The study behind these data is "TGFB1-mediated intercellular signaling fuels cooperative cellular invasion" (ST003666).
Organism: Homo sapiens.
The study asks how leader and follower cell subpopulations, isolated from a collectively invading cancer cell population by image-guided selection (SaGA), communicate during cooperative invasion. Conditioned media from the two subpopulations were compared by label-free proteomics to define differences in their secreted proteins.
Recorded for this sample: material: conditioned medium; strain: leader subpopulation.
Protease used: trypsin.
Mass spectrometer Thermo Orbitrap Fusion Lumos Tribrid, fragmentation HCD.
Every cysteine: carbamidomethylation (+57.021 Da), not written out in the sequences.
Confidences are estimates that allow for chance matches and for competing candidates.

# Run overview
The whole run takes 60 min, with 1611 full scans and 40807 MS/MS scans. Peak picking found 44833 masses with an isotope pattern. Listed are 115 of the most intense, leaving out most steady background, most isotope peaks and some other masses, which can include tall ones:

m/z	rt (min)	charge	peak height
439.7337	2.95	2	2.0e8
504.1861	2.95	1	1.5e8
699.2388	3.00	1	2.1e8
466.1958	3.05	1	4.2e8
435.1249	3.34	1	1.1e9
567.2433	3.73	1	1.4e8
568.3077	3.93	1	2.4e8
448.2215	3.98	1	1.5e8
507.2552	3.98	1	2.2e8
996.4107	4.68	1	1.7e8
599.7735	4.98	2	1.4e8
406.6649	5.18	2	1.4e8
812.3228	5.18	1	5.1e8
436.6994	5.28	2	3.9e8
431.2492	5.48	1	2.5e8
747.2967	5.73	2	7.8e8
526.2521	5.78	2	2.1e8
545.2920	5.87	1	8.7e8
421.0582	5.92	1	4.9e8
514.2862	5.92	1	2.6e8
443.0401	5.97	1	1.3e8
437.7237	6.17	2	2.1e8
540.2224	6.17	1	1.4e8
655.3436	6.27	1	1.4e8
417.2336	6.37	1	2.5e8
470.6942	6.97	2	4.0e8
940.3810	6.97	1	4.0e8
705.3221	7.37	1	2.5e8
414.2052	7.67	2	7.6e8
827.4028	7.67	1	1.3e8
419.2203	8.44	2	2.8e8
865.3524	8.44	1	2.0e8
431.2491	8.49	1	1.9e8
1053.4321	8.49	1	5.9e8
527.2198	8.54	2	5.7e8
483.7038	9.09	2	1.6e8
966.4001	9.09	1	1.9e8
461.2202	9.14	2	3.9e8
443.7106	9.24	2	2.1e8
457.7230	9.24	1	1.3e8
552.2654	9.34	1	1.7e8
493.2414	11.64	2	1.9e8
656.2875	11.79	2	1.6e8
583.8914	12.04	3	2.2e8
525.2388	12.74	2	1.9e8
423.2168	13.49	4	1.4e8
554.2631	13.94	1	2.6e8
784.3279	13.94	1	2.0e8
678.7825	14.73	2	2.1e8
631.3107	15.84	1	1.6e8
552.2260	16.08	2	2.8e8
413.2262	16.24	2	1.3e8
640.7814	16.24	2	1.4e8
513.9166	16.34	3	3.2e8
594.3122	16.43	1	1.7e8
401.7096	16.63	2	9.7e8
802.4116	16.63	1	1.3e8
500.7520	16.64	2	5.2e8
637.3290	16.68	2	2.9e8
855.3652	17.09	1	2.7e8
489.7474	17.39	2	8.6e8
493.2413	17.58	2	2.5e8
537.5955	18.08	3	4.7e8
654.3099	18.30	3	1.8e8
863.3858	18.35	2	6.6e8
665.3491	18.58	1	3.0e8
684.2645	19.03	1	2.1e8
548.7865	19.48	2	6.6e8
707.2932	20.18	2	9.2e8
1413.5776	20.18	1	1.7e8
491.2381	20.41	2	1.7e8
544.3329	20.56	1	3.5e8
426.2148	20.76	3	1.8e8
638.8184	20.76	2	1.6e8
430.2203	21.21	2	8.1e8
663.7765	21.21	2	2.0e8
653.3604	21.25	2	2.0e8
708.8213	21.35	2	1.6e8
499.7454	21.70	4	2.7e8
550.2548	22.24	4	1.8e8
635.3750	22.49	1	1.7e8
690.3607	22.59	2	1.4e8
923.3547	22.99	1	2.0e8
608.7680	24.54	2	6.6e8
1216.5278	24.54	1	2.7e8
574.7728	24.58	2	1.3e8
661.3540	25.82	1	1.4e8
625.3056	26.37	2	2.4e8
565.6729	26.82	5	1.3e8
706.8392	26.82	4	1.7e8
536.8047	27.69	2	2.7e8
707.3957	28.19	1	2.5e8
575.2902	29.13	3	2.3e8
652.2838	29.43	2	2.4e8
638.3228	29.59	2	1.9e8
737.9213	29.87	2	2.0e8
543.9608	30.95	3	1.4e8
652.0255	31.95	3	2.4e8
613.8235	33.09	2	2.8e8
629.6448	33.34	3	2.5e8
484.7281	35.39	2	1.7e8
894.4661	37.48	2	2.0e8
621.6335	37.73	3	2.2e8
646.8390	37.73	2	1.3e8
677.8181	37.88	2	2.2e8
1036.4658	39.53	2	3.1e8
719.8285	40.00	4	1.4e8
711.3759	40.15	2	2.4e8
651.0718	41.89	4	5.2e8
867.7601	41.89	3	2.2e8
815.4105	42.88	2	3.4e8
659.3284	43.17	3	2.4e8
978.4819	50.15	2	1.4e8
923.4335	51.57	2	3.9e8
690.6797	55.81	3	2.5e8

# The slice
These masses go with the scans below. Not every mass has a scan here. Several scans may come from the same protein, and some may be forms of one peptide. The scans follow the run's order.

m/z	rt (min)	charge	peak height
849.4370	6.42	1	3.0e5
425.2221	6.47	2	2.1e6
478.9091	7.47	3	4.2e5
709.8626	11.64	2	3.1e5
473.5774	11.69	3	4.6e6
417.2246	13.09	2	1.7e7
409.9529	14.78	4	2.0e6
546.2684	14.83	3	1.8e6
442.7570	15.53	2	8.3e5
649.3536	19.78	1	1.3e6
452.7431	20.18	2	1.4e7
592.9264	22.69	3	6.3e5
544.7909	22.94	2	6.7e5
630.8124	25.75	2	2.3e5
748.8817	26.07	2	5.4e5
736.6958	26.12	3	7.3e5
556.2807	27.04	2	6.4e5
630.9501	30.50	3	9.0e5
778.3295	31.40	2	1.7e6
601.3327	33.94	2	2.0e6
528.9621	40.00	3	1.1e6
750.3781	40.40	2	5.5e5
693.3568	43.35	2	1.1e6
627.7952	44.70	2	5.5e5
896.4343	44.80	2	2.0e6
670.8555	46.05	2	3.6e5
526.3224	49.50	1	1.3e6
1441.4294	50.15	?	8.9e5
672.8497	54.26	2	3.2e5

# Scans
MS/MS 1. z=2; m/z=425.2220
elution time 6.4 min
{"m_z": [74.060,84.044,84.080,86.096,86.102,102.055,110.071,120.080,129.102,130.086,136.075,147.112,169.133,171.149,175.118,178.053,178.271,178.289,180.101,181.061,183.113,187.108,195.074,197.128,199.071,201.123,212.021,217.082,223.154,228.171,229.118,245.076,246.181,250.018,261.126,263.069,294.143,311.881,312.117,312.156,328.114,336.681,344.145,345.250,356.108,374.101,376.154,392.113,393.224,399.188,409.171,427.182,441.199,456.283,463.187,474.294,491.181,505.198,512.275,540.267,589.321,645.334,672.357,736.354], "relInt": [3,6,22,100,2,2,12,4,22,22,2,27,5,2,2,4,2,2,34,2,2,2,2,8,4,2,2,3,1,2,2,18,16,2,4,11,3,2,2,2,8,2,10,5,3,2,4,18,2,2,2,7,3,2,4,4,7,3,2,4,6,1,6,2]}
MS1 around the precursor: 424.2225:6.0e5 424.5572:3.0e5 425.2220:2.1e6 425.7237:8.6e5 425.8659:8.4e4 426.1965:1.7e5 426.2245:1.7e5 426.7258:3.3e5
Marked peaks: 147.112 (y1 +K), 246.181 (y2 +V), 345.250 (y3 +V), 474.294 (y4 +E), 589.321 (y5 +D), 736.354 (y6 +M(+15.99)), 261.126 (b2 +LM(+15.99)), 376.154 (b3 +D), 505.198 (b4 +E), 129.102 (y1-H2O), 130.086 (y1-NH3), 228.171 (y2-H2O), 456.283 (y4-H2O), 672.357 (y6-CH4SO), 197.128 (b2-CH4SO), 312.156 (b3-CH4SO), 441.199 (b4-CH4SO), 540.267 (b5-CH4SO), 393.224 (p-CH4SO++), 201.123 (EV-CO internal), 217.082 (DE-CO internal), 229.118 (EV internal), 245.076 (DE internal), 263.069 (M(+15.99)D internal), 344.145 (DEV internal), 374.101 (M(+15.99)DE-H2O internal), 392.113 (M(+15.99)DE internal), 491.181 (M(+15.99)DEV internal), 84.044 (Imm-E-H2O), 84.080 (Imm-K-NH3), 86.096 (Imm-L/I), 102.055 (Imm-E)
Possible peptides:
- LM(+15.99)DEVVK [99%]
Protein: Phosphoglycerate kinase 1 (PGK1, P00558)

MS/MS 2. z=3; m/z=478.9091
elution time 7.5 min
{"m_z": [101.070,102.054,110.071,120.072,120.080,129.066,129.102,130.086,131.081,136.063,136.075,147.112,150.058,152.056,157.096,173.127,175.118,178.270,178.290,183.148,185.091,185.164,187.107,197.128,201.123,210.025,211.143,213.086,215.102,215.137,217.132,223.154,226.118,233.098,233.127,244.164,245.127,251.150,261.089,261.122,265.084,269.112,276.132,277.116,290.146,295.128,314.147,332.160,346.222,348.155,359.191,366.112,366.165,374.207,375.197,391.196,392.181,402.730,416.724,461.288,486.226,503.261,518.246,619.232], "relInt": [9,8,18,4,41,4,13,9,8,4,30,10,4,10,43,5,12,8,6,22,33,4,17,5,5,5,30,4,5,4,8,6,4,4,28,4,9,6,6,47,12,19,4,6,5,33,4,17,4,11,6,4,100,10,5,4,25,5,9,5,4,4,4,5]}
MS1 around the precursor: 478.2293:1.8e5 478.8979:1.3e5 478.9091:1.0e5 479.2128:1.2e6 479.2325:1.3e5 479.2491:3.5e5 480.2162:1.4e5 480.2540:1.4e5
Marked peaks: 147.112 (y1 +K), 359.191 (y3 +PD), 486.226 (y9++), 251.150 (b2 +HL), 416.724 (b8++), 129.102 (y1-H2O), 130.086 (y1-NH3), 223.154 (a2), 110.071 (Imm-H)
Possible peptides:
- HLGRPDGVPM(+15.99)PDK [45%]
Protein: Phosphoglycerate kinase 1 (PGK1, P00558) (or a close relative), if the peptide is right

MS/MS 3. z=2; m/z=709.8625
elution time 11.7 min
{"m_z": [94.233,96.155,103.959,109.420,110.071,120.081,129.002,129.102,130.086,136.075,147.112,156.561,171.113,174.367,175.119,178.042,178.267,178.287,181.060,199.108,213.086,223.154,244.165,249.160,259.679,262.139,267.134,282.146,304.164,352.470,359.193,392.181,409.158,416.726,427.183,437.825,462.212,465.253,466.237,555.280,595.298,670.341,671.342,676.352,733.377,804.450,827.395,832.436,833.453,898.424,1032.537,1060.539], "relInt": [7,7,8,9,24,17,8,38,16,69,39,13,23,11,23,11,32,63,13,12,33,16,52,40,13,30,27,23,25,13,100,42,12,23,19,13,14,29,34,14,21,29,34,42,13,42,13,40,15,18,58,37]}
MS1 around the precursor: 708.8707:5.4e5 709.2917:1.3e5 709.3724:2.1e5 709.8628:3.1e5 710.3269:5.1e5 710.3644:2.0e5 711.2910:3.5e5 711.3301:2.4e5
Marked peaks: 147.112 (y1 +K), 262.139 (y2 +D), 359.193 (y3 +P), 676.352 (b6), 733.377 (b7 +G), 832.436 (b8 +V), 416.726 (b8++), 465.253 (b9++ +P), 1060.539 (b10 +M), 129.102 (y1-H2O), 130.086 (y1-NH3), 223.154 (a2), 804.450 (a8), 1032.537 (a10), 110.071 (Imm-H)
Possible peptides:
- HLGRPDGVPMPDK [99%]
Protein: Phosphoglycerate kinase 1 (PGK1, P00558) (or a close relative)

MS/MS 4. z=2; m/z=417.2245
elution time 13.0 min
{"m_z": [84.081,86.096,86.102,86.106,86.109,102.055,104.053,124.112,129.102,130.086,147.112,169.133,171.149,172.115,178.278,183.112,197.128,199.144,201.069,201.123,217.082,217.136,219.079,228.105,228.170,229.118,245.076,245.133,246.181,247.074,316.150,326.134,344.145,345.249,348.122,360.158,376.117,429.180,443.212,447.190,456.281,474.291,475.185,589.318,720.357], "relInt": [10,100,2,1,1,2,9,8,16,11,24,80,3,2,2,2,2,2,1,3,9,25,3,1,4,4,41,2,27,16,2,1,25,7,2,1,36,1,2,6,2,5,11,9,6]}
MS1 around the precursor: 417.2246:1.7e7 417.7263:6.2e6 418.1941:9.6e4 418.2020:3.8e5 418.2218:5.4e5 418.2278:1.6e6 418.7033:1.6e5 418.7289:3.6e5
Relative to scan 1, the neutral mass is about 16.00 Da lighter. Recurring here: scan 1's y1, y2, y3, y4 and y5. Shifted by that mass: scan 1's b2 to 245.133, b3 to 360.158, y6 to 720.357.
Marked peaks: 147.112 (y1 +K), 246.181 (y2 +V), 345.249 (y3 +V), 474.291 (y4 +E), 589.318 (y5 +D), 720.357 (y6 +M), 245.133 (b2 +LM), 360.158 (b3 +D), 129.102 (y1-H2O), 130.086 (y1-NH3), 228.170 (y2-H2O), 456.281 (y4-H2O), 217.136 (a2), 171.149 (VV-CO internal), 199.144 (VV internal), 201.123 (EV-CO internal), 217.082 (DE-CO internal), 219.079 (MD-CO internal), 229.118 (EV internal), 245.076 (DE internal), 247.074 (MD internal), 326.134 (DEV-H2O internal), 344.145 (DEV internal), 376.117 (MDE internal), 443.212 (DEVV internal), 475.185 (MDEV internal), 84.081 (Imm-K-NH3), 86.096 (Imm-L/I), 102.055 (Imm-E), 104.053 (Imm-M)
Possible peptides:
- LMDEVVK [99%]
Protein: Phosphoglycerate kinase 1 (PGK1, P00558)

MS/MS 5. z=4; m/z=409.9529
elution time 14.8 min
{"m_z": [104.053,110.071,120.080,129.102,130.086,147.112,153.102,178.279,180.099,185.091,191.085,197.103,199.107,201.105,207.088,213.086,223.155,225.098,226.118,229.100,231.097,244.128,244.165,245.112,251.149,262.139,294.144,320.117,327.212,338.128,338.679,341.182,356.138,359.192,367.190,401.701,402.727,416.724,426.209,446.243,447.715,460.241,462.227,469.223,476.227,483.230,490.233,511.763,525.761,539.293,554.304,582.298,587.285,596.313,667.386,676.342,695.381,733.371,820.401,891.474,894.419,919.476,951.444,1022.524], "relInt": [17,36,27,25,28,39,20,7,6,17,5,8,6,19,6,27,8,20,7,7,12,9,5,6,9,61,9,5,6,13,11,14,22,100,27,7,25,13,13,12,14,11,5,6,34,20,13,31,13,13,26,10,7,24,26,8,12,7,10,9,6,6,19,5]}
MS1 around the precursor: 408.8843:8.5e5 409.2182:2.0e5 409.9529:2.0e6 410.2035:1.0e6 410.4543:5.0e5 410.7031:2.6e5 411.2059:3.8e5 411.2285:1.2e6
Compared with scan 3, the neutral mass is about 218.07 Da heavier. The peaks in common include that scan's y1, y2 and y3. Moved by the same mass, divided by the ion's charge: scan 3's b6 to 894.419 (b8 here), b7 to 951.444 (b9 here), b8++ to 525.761 (b10++ here).
Marked peaks: 147.112 (y1 +K), 262.139 (y2 +D), 359.192 (y3 +P), 180.099 (y3++), 490.233 (y4 +M), 587.285 (y5 +P), 294.144 (y5++), 356.138 (b3 +MSH), 469.223 (b4 +L), 894.419 (b8), 447.715 (b8++), 951.444 (b9 +G), 476.227 (b9++), 525.761 (b10++ +V), 129.102 (y1-H2O), 130.086 (y1-NH3), 244.128 (y2-H2O), 245.112 (y2-NH3), 341.182 (y3-H2O), 338.128 (b3-H2O), 191.085 (a2), 185.091 (PD-CO internal), 197.103 (SH-CO internal), 201.105 (PM-CO internal), 207.088 (SH-H2O internal), 213.086 (PD internal), 223.155 (HL-CO internal), 225.098 (SH internal), 229.100 (PM internal), 251.149 (HL internal), 327.212 (LGR internal), 426.209 (GRPD internal), 104.053 (Imm-M), 110.071 (Imm-H)
Possible peptides:
- MSHLGRPDGVPMPDK [99%]
Protein: Phosphoglycerate kinase 1 (PGK1, P00558) (or a close relative)

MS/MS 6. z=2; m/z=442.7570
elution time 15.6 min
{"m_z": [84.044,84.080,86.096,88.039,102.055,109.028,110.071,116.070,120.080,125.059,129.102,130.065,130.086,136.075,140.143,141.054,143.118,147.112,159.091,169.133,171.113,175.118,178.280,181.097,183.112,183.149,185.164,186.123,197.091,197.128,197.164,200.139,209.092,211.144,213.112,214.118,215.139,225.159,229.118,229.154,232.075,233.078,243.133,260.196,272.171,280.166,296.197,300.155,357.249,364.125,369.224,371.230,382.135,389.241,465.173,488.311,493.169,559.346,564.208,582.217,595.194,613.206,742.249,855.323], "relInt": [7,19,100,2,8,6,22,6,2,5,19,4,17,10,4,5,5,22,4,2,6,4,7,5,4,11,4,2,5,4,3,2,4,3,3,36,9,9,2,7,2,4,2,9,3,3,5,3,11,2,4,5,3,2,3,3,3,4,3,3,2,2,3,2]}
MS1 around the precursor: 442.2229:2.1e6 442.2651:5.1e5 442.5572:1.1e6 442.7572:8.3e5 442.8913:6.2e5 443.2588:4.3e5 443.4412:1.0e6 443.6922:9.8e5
Marked peaks: 147.112 (y1 +K), 260.196 (y2 +L), 389.241 (y3 +E), 488.311 (y4 +V), 559.346 (y5 +A), 129.102 (y1-H2O), 130.086 (y1-NH3), 371.230 (y3-H2O), 369.224 (y7-H2O++), 209.092 (b2-H2O), 102.055 (a1), 300.155 (AVE internal), 84.044 (Imm-E-H2O), 84.080 (Imm-K-NH3), 86.096 (Imm-L/I)
Possible peptides:
- EPVAVELK [99%]
Protein: Phosphoglycerate kinase 1 (PGK1, P00558)

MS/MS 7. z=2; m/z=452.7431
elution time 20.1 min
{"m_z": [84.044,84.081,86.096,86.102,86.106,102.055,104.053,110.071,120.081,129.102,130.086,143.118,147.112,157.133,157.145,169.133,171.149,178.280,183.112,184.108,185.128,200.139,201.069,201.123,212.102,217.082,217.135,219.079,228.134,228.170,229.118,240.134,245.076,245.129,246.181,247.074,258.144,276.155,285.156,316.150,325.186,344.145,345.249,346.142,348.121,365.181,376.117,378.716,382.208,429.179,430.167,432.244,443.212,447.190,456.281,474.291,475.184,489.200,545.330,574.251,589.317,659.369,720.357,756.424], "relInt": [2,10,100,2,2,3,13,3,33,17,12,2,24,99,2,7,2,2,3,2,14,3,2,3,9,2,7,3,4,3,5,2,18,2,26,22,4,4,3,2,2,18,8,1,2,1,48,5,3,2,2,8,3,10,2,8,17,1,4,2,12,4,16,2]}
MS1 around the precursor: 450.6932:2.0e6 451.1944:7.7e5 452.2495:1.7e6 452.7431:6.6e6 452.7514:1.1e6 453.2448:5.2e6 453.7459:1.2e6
Relative to scan 4, this peptide measures about 71.04 Da heavier. The peaks in common include that scan's y1, y2, y3, y4, y5 and y6.
Marked peaks: 147.112 (y1 +K), 246.181 (y2 +V), 345.249 (y3 +V), 474.291 (y4 +E), 589.317 (y5 +D), 720.357 (y6 +M), 185.128 (b2 +AL), 129.102 (y1-H2O), 130.086 (y1-NH3), 228.170 (y2-H2O), 456.281 (y4-H2O), 157.133 (a2), 201.123 (EV-CO internal), 217.082 (DE-CO internal), 217.135 (LM-CO internal), 219.079 (MD-CO internal), 229.118 (EV internal), 245.076 (DE internal), 245.129 (LM internal), 247.074 (MD internal), 344.145 (DEV internal), 376.117 (MDE internal), 443.212 (DEVV internal), 475.184 (MDEV internal), 489.200 (LMDE internal), 84.044 (Imm-E-H2O), 84.081 (Imm-K-NH3), 86.096 (Imm-L/I), 102.055 (Imm-E), 104.053 (Imm-M)
Possible peptides:
- ALMDEVVK [99%]
Protein: Phosphoglycerate kinase 1 (PGK1, P00558)

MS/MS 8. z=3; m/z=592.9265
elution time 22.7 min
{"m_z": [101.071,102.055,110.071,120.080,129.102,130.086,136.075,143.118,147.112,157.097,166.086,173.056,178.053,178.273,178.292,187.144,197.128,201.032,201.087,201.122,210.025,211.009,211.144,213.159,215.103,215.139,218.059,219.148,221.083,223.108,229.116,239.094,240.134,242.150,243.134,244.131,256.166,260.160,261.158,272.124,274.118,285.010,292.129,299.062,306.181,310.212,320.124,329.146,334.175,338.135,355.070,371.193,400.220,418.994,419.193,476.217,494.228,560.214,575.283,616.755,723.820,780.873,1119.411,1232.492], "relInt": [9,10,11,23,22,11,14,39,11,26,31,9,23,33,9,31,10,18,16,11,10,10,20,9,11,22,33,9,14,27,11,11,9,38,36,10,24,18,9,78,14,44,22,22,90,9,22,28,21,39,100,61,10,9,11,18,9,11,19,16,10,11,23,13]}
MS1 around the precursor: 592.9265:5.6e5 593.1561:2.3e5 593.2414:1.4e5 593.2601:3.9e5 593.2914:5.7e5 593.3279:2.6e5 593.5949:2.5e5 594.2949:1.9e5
Marked peaks: 147.112 (y1 +K), 1119.411 (y11), 560.214 (y11++), 1232.492 (y12 +I), 616.755 (y12++), 723.820 (y14++ +TI), 218.059 (b2 +GC), 129.102 (y1-H2O), 130.086 (y1-NH3), 201.122 (y2-NH3)
Possible peptides:
- GCITIIGGGDTATCCAK, carrying a sodium ion in place of a proton (+21.982 Da) at an undetermined site [40%]
Protein: Phosphoglycerate kinase 1 (PGK1, P00558), if the peptide is right

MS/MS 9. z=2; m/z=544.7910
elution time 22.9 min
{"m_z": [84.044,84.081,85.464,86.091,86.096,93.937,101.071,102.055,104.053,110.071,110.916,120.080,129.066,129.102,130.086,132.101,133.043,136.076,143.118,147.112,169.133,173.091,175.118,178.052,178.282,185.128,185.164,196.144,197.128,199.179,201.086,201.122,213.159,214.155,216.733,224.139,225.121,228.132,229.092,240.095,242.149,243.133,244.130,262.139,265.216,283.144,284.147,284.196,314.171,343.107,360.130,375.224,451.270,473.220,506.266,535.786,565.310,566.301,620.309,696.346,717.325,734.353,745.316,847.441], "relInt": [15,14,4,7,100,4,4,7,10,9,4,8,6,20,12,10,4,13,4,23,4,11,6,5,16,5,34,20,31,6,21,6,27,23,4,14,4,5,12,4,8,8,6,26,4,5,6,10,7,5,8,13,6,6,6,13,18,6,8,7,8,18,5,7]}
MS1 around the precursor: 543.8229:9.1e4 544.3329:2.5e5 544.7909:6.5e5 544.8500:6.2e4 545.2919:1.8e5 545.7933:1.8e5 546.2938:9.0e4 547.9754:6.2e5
Marked peaks: 147.112 (y1 +K), 262.139 (y2 +D), 375.224 (y3 +L), 506.266 (y4 +M), 620.309 (y5 +N), 734.353 (y6 +N), 847.441 (y7 +I), 242.149 (b2 +QL), 129.102 (y1-H2O), 130.086 (y1-NH3), 244.130 (y2-H2O), 717.325 (y6-NH3), 224.139 (b2-H2O), 225.121 (b2-NH3), 451.270 (b4-H2O), 565.310 (b5-H2O), 566.301 (b5-NH3), 696.346 (b6-H2O), 101.071 (a1), 214.155 (a2), 535.786 (p-H2O++), 229.092 (NN internal), 473.220 (INNM internal), 84.044 (Imm-Q-NH3), 84.081 (Imm-K-NH3), 86.096 (Imm-L/I), 104.053 (Imm-M)
Possible peptides:
- QLINNMLDK [99%]
Protein: Phosphoglycerate kinase 1 (PGK1, P00558)

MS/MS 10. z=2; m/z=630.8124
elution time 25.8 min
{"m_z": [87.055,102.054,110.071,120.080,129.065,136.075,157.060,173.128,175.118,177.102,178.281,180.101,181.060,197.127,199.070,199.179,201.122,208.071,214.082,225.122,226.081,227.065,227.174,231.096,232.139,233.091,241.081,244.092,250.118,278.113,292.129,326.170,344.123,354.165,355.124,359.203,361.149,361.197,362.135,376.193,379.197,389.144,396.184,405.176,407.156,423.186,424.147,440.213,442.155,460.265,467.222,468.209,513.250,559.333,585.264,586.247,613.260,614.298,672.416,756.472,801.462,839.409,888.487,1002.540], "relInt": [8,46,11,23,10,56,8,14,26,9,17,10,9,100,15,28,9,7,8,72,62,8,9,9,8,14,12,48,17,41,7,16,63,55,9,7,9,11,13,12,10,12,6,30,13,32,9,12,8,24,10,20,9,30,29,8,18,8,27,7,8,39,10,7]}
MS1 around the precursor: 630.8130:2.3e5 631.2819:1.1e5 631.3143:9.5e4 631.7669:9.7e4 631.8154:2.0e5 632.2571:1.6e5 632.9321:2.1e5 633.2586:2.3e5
Marked peaks: 175.118 (y1 +R), 361.197 (y2 +W), 460.265 (y3 +V), 559.333 (y4 +V), 672.416 (y5 +I), 801.462 (y6 +E), 888.487 (y7 +S), 1002.540 (y8 +N), 241.081 (b2-H2O), 355.124 (b3-H2O), 442.155 (b4-H2O), 102.054 (a1), 231.096 (a2), 87.055 (Imm-N)
Possible peptides:
- EENSEIVVWR [99%]
Protein: Sulfhydryl oxidase 2 (QSOX2, Q6ZRP7)

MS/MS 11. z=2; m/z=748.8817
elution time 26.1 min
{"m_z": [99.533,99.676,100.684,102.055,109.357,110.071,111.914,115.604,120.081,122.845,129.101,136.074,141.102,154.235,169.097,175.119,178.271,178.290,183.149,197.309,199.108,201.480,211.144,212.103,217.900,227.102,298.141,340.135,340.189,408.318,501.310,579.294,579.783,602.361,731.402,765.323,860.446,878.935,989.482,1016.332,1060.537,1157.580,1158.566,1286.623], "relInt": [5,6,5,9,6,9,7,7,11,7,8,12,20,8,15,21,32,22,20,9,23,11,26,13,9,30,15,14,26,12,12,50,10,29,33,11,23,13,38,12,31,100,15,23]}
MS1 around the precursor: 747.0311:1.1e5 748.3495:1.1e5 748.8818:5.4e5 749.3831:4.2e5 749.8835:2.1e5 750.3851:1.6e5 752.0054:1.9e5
Marked peaks: 175.119 (y1 +R), 602.361 (y5), 731.402 (y6 +E), 860.446 (y7 +E), 989.482 (y8 +E), 1060.537 (y9 +A), 1157.580 (y10 +P), 579.294 (y10++), 1286.623 (y11 +E), 211.144 (b2 +LP), 340.189 (b3 +E), 183.149 (a2), 141.102 (PA-CO internal), 169.097 (PA internal), 199.108 (PE-CO internal), 227.102 (PE internal), 298.141 (EPA internal), 102.055 (Imm-E)
Possible peptides:
- LPEPAEEESQVLR [99%]
Protein: Protein lin-28 homolog B (LIN28B, Q6ZN17)

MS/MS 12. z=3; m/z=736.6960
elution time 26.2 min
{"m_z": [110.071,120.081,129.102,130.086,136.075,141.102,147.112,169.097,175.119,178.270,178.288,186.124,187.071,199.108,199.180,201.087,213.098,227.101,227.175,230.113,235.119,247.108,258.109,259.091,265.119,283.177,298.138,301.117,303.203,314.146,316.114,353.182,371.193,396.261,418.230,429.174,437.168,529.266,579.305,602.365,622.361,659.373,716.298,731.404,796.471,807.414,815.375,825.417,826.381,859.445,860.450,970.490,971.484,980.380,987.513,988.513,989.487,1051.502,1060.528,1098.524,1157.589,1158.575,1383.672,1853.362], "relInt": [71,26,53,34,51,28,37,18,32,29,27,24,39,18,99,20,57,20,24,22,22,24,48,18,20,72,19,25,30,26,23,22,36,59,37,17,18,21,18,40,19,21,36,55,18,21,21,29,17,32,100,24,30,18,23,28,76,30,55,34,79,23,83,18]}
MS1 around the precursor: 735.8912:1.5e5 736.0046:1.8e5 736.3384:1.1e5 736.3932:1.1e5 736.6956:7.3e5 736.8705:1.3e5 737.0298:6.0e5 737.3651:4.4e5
Compared with scan 11, the neutral mass is about 711.32 Da heavier. The peaks in common include scan 11's y1, y5, y6, y7, y8, y9, y10 and y10++. Shifted by that mass: scan 11's b3 to 1051.502 (b11 here).
Marked peaks: 175.119 (y1 +R), 602.365 (y5), 731.404 (y6 +E), 860.450 (y7 +E), 989.487 (y8 +E), 1060.528 (y9 +A), 1157.589 (y10 +P), 579.305 (y10++), 1383.672 (y12 +PE), 301.117 (b4), 825.417 (b9), 1051.502 (b11 +PE), 971.484 (y8-H2O), 807.414 (b9-H2O), 283.177 (PGK internal), 298.138 (EPA internal), 316.114 (GEE internal), 396.261 (PGKL internal), 622.361 (PGKLPE internal)
Possible peptides:
- GGGEEPGKLPEPAEEESQVLR [90%]
Protein: Protein lin-28 homolog B (LIN28B, Q6ZN17)

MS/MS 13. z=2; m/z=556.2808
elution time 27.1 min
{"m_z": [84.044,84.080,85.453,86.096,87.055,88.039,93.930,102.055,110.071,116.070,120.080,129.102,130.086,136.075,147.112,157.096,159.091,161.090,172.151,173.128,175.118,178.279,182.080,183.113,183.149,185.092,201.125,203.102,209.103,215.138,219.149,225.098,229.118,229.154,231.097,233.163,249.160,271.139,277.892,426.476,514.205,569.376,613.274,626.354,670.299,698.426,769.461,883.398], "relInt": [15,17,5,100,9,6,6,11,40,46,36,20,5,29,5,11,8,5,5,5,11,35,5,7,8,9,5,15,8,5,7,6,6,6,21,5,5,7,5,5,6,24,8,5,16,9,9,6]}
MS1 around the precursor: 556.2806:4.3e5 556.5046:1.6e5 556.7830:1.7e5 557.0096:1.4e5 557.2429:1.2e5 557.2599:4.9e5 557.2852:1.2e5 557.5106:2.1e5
Marked peaks: 116.070 (y1 +P), 229.154 (y2 +L), 209.103 (b2 +AH), 514.205 (b5 +SSM), 613.274 (b6 +V), 670.299 (b7 +G), 883.398 (b9 +VN), 271.139 (GVN internal), 86.096 (Imm-L/I), 87.055 (Imm-N), 110.071 (Imm-H)
Possible peptides:
- AHSSMVGVNLP [99%]
Protein: Phosphoglycerate kinase 1 (PGK1, P00558) (or a close relative)

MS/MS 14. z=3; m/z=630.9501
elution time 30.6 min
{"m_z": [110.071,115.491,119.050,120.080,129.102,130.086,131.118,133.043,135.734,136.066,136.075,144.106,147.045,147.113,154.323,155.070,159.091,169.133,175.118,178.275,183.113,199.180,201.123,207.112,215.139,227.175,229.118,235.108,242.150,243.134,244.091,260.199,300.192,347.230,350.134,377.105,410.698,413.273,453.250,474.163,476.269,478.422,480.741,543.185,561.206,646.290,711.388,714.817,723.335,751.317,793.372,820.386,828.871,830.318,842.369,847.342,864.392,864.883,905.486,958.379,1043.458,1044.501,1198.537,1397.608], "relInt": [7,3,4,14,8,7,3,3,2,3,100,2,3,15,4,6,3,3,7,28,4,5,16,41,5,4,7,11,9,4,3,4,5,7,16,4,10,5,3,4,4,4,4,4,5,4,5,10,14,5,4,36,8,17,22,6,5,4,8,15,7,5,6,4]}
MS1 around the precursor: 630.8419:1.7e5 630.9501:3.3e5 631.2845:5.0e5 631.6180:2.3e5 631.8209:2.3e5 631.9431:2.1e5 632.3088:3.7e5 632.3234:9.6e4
Marked peaks: 147.113 (y1 +K), 260.199 (y2 +L), 347.230 (y3 +S), 476.269 (y4 +E), 723.335 (y6 +SC), 820.386 (y7 +P), 410.698 (y7++), 1198.537 (y10 +D(+21.98)QL), 714.817 (y12++ +TE), 828.871 (y14++ +DL), 864.392 (y15++ +A), 235.108 (b2 +YA), 350.134 (b3 +D), 830.318 (b7), 958.379 (b8 +Q), 129.102 (y1-H2O), 130.086 (y1-NH3), 1044.501 (y9-NH3), 207.112 (a2), 183.113 (SL-H2O internal), 201.123 (SL internal), 215.139 (LT internal), 229.118 (DL internal), 242.150 (QL internal), 474.163 (PSCE internal), 133.043 (Imm-C(cam)), 136.075 (Imm-Y)
Possible peptides:
- YADLTEDQLPSCESLK + a sodium ion in place of a proton (+21.982 Da) (site open) [90%]
Protein: Phosphoglycerate mutase 1 (PGAM1, P18669)

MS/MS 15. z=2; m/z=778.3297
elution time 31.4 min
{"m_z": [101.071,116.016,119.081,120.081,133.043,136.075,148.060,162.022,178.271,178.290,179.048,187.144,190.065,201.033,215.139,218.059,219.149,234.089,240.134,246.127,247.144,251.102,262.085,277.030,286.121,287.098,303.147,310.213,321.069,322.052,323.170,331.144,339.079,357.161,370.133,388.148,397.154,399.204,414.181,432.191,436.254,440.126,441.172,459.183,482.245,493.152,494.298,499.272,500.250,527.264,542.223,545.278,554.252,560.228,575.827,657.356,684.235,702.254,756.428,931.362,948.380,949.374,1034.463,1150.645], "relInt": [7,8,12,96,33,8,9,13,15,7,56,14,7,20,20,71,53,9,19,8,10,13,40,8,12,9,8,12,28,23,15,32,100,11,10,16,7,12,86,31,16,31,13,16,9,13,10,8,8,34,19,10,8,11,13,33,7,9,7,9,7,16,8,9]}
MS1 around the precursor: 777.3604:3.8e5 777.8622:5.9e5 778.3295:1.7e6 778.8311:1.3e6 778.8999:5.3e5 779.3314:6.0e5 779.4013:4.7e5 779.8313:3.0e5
Marked peaks: 179.048 (y1 +C), 339.079 (y2 +C), 440.126 (y3 +T), 218.059 (b2 +GC), 331.144 (b3 +I), 432.191 (b4 +T), 545.278 (b5 +I), 321.069 (y2-H2O), 493.152 (y4-H2O), 414.181 (b4-H2O), 527.264 (b5-H2O), 190.065 (a2), 303.147 (a3), 287.098 (GGGD internal), 133.043 (Imm-C(cam))
Possible peptides:
- GCITIIGGGDTATCC [99%]
Protein: Phosphoglycerate kinase 1 (PGK1, P00558)

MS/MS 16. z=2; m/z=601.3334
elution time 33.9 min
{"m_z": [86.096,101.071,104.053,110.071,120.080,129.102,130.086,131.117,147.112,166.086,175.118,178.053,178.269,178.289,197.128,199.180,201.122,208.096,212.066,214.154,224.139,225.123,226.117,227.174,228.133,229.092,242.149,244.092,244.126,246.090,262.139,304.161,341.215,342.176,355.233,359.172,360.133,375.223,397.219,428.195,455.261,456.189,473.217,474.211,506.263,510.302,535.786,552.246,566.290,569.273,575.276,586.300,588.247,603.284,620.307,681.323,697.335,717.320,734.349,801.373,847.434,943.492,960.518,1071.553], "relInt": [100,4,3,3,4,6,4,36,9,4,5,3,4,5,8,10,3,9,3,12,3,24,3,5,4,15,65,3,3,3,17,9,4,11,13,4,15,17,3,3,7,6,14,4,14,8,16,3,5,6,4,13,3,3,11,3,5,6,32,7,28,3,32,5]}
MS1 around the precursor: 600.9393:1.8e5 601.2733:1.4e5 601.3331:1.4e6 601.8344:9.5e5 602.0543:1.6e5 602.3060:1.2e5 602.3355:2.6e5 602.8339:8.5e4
Relative to scan 9, the neutral mass is about 113.08 Da heavier. The peaks in common include that scan's y1, y2, y3, y4, y5, y6 and y7. Shifted by that mass: scan 9's b2 to 355.233 (b3 here).
Marked peaks: 147.112 (y1 +K), 262.139 (y2 +D), 375.223 (y3 +L), 506.263 (y4 +M), 620.307 (y5 +N), 734.349 (y6 +N), 847.434 (y7 +I), 960.518 (y8 +L), 242.149 (b2 +IQ), 355.233 (b3 +L), 129.102 (y1-H2O), 130.086 (y1-NH3), 244.126 (y2-H2O), 603.284 (y5-NH3), 717.320 (y6-NH3), 943.492 (y8-NH3), 1071.553 (y9-NH3), 535.786 (y9-H2O++), 224.139 (b2-H2O), 225.123 (b2-NH3), 214.154 (a2), 199.180 (LI-CO internal), 227.174 (LI internal), 228.133 (IN internal), 229.092 (NN internal), 246.090 (NM internal), 341.215 (LIN internal), 342.176 (INN internal), 359.172 (NML internal), 360.133 (NNM internal), 455.261 (LINN internal), 473.217 (INNM internal), 86.096 (Imm-L/I), 101.071 (Imm-Q), 104.053 (Imm-M)
Possible peptides:
- IQLINNMLDK [99%]
Protein: Phosphoglycerate kinase 1 (PGK1, P00558)

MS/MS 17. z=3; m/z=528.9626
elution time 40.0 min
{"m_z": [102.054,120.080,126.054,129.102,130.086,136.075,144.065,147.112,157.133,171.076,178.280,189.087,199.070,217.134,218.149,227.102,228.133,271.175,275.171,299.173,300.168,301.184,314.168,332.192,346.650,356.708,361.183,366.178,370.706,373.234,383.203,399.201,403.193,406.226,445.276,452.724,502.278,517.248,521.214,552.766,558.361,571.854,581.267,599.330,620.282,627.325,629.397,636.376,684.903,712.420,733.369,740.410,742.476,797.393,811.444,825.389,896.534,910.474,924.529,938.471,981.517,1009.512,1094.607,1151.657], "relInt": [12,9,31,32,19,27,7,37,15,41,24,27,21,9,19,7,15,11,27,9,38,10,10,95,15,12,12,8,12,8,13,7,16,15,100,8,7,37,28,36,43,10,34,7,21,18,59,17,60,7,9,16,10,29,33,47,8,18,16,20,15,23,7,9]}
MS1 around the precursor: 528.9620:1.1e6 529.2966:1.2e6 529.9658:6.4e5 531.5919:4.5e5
Marked peaks: 147.112 (y1 +K), 218.149 (y2 +A), 275.171 (y3 +G), 332.192 (y4 +G), 445.276 (y5 +L), 558.361 (y6 +I), 629.397 (y7 +A), 742.476 (y8 +L), 571.854 (y11++ +RPF), 636.376 (y12++ +E), 684.903 (y13++ +P), 129.102 (y1-H2O), 130.086 (y1-NH3), 199.070 (b2-H2O), 581.267 (b5-H2O), 825.389 (b7-H2O), 938.471 (b8-H2O), 1009.512 (b9-H2O), 102.054 (a1), 189.087 (a2), 227.102 (PE internal), 228.133 (LGG internal), 299.173 (LGGA internal), 383.203 (PER internal), 627.325 (PERPF internal), 740.410 (PERPFL internal), 120.080 (Imm-F)
Possible peptides:
- ESPERPFLAILGGAK [99%]
Protein: Phosphoglycerate kinase 1 (PGK1, P00558)

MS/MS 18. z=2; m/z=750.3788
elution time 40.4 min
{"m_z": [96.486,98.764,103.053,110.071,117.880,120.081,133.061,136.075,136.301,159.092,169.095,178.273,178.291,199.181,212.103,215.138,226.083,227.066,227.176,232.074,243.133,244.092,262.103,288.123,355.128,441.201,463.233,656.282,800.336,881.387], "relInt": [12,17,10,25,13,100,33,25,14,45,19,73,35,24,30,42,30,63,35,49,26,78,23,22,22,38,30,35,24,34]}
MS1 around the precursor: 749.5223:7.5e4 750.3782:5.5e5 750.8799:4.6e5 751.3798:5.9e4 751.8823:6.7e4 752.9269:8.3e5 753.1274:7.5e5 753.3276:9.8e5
Marked peaks: 133.061 (y1 +N), 262.103 (y2 +E), 232.074 (b2 +AC), 656.282 (b7), 800.336 (b9 +GS), 244.092 (y2-H2O), 881.387 (b10-H2O)
Possible peptides:
- ACANPAAGSVILLEN [90%]
Protein: Phosphoglycerate kinase 1 (PGK1, P00558)

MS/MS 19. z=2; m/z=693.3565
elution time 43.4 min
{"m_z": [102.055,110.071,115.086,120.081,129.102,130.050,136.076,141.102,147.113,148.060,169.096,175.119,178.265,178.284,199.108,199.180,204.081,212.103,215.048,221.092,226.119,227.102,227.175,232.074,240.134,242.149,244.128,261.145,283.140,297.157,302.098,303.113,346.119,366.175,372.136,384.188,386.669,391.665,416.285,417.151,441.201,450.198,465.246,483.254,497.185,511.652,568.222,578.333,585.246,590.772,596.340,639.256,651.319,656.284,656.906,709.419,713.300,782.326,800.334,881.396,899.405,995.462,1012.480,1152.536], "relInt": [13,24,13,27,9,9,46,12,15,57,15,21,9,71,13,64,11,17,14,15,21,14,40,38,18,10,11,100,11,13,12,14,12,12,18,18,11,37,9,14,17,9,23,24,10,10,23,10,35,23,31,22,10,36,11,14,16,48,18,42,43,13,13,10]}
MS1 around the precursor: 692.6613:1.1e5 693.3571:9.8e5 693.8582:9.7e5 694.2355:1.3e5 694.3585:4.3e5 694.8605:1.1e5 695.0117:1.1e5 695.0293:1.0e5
Compared with scan 18, the neutral mass is about 114.04 Da lighter. The peaks in common include scan 18's b2, b7 and b9. Shifted by that mass: that scan's y2 to 148.060 (y1 here).
Marked peaks: 148.060 (y1 +E), 261.145 (y2 +L), 232.074 (b2 +AC), 303.113 (b3 +A), 417.151 (b4 +N), 585.246 (b6 +PA), 656.284 (b7 +A), 713.300 (b8 +G), 800.334 (b9 +S), 899.405 (b10 +V), 1012.480 (b11 +I), 130.050 (y1-H2O), 497.185 (b5-NH3), 568.222 (b6-NH3), 639.256 (b7-NH3), 782.326 (b9-H2O), 881.396 (b10-H2O), 995.462 (b11-NH3), 204.081 (a2), 226.119 (GSV-H2O internal), 240.134 (PAA internal), 244.128 (GSV internal), 283.140 (ANP internal), 297.157 (PAAG internal), 346.119 (CAN internal), 384.188 (PAAGS internal), 483.254 (PAAGSV internal), 102.055 (Imm-E)
Possible peptides:
- ACANPAAGSVILLE [99%]
Protein: Phosphoglycerate kinase 1 (PGK1, P00558)

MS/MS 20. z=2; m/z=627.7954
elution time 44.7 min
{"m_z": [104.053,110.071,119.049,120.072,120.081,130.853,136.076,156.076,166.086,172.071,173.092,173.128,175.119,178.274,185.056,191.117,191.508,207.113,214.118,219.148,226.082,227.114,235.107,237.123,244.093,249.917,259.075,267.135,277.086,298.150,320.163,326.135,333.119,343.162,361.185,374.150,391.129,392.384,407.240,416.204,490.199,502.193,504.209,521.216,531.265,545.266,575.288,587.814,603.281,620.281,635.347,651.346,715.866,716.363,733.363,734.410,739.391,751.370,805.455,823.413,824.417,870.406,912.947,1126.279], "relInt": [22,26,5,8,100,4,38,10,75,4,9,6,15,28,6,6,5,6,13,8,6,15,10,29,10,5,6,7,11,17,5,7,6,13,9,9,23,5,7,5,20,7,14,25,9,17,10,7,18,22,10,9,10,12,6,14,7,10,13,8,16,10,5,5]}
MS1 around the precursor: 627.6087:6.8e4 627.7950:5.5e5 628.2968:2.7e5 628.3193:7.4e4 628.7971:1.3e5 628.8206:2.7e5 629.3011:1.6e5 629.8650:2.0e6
Marked peaks: 166.086 (y1 +F), 237.123 (y2 +A), 214.118 (b2 +VN), 343.162 (b3 +E), 490.199 (b4 +M(+15.99)), 603.281 (b5 +I), 716.363 (b6 +I), 326.135 (b3-NH3), 870.406 (b9-NH3), 575.288 (a5), 172.071 (GGG internal), 391.129 (NEM(+15.99) internal), 504.209 (NEM(+15.99)I internal), 104.053 (Imm-M), 120.081 (Imm-F)
Possible peptides:
- VNEM(+15.99)IIGGGMAF [99%]
Protein: Phosphoglycerate kinase 1 (PGK1, P00558)

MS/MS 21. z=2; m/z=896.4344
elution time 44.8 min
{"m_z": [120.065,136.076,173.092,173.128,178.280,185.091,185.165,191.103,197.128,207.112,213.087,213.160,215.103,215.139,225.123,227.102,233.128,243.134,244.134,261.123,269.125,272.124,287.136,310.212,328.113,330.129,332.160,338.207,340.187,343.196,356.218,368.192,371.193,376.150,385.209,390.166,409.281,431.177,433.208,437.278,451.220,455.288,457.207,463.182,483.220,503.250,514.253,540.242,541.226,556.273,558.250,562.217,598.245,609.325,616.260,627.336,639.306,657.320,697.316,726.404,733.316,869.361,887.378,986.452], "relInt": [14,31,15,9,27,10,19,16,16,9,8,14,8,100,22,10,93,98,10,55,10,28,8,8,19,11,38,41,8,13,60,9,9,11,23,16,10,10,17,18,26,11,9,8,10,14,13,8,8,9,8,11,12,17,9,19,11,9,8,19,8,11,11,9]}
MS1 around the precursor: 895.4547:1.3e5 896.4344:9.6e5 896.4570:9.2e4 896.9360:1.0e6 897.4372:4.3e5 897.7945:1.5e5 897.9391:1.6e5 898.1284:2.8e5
Marked peaks: 120.065 (y1 +T), 191.103 (y2 +A), 451.220 (y4 +PY), 243.134 (b2 +EI), 356.218 (b3 +L), 455.288 (b4 +V), 627.336 (b6 +GD), 726.404 (b7 +V), 173.092 (y2-H2O), 433.208 (y4-H2O), 225.123 (b2-H2O), 338.207 (b3-H2O), 437.278 (b4-H2O), 609.325 (b6-H2O), 215.139 (a2), 185.091 (DP-CO internal), 185.165 (LV-CO internal), 213.087 (DP internal), 213.160 (LV internal), 215.103 (DV internal), 233.128 (PY-CO internal), 261.123 (PY internal), 269.125 (GQT-H2O internal), 272.124 (VGD internal), 287.136 (GQT internal), 328.113 (DDP internal), 330.129 (VDD internal), 332.160 (PYA internal), 371.193 (VGDV internal), 376.150 (DPY internal), 385.209 (LVGD internal), 431.177 (TVDD internal), 136.076 (Imm-Y)
Possible peptides:
- EILVGDVGQTVDDPYAT [99%]
Protein: Cofilin-1 (CFL1, P23528)

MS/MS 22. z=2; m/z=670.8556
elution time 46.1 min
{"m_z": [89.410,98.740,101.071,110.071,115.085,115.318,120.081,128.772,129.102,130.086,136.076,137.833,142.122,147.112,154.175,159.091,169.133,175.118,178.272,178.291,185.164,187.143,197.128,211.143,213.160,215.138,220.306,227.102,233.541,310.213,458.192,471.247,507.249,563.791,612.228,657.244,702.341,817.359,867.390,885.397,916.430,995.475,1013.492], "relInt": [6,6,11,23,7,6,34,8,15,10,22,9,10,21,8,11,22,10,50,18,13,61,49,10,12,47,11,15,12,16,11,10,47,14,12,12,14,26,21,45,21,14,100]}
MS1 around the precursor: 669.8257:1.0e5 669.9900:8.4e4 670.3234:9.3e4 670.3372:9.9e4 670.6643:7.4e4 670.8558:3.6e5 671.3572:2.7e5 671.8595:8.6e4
Marked peaks: 147.112 (y1 +K), 702.341 (y6), 817.359 (y7 +D), 916.430 (y8 +V), 1013.492 (y9 +P), 507.249 (y9++), 563.791 (y10++ +L), 215.138 (b2 +IT), 129.102 (y1-H2O), 130.086 (y1-NH3), 995.475 (y9-H2O), 197.128 (b2-H2O), 310.213 (b3-H2O), 187.143 (a2), 211.143 (LP internal), 120.081 (Imm-F)
Possible peptides:
- ITLPVDFVTADK plus a sodium ion in place of a proton (+21.982 Da), site not determined [90%]
Protein: Phosphoglycerate kinase 1 (PGK1, P00558)

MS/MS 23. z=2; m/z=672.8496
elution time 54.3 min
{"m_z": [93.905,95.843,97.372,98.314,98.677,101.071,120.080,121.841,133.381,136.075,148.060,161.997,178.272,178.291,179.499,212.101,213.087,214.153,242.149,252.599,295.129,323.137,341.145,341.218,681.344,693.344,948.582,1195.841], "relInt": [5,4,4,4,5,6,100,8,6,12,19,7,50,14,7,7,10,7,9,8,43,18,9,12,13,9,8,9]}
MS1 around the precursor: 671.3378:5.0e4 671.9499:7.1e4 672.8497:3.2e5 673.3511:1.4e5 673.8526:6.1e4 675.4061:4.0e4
Marked peaks: 148.060 (y1 +E), 295.129 (y2 +F), 242.149 (b2 +QI), 341.218 (b3 +V), 681.344 (b6-NH3), 101.071 (a1), 214.153 (a2), 120.080 (Imm-F)
Possible peptides:
- QIVWNGPVGVFE [80%]
Protein: Phosphoglycerate kinase 1 (PGK1, P00558), if the peptide is right

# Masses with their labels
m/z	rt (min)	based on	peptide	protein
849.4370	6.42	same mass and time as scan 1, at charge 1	LM(+15.99)DEVVK	PGK1
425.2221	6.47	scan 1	LM(+15.99)DEVVK	PGK1
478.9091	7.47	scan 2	HLGRPDGVPM(+15.99)PDK (only a guess)	PGK1 (or a close relative), if the peptide is right
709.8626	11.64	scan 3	HLGRPDGVPMPDK	PGK1 (or a close relative)
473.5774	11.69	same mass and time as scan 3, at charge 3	HLGRPDGVPMPDK	PGK1 (or a close relative)
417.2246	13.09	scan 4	LMDEVVK	PGK1
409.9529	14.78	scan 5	MSHLGRPDGVPMPDK	PGK1 (or a close relative)
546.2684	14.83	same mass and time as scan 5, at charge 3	MSHLGRPDGVPMPDK	PGK1 (or a close relative)
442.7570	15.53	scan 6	EPVAVELK	PGK1
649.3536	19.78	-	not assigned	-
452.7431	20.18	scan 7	ALMDEVVK	PGK1
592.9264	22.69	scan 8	GCITIIGGGDTATCCAK plus a sodium ion in place of a proton (+21.982 Da), site not determined (only a guess)	PGK1, if the peptide is right
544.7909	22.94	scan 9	QLINNMLDK	PGK1
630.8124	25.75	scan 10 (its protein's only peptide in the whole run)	EENSEIVVWR	QSOX2 (rests on one peptide)
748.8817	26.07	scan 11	LPEPAEEESQVLR	LIN28B
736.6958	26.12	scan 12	GGGEEPGKLPEPAEEESQVLR	LIN28B
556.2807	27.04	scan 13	AHSSMVGVNLP	PGK1 (or a close relative)
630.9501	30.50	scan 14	YADLTEDQLPSCESLK and a sodium ion in place of a proton (+21.982 Da), position not fixed by the fragments	PGAM1
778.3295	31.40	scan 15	GCITIIGGGDTATCC	PGK1
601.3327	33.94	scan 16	IQLINNMLDK	PGK1
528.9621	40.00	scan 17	ESPERPFLAILGGAK	PGK1
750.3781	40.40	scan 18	ACANPAAGSVILLEN	PGK1
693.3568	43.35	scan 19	ACANPAAGSVILLE	PGK1
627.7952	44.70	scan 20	VNEM(+15.99)IIGGGMAF	PGK1
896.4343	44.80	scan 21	EILVGDVGQTVDDPYAT	CFL1
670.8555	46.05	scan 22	ITLPVDFVTADK and a sodium ion in place of a proton (+21.982 Da), position not fixed by the fragments	PGK1
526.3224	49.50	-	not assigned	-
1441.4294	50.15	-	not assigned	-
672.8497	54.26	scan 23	QIVWNGPVGVFE (uncertain)	PGK1, if the peptide is right

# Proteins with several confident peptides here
- Scans 1, 3, 4, 5, 6, 7, 9, 13, 15, 16, 17, 18, 19, 20 and 22: 14 peptides of Phosphoglycerate kinase 1 (PGK1, P00558). These scans cover residues 61-75, 79-86, 107-121, 172-182, 202-216, 221-242, 280-291, 354-361 and 366-380 of its 417 residues. 3 of the peptides could also come from a close relative. Scans 2, 8 and 23 may belong here too.
- Scans 11 and 12: 2 peptides of Protein lin-28 homolog B (LIN28B, Q6ZN17). These scans cover residues 9-29 of its 250 residues.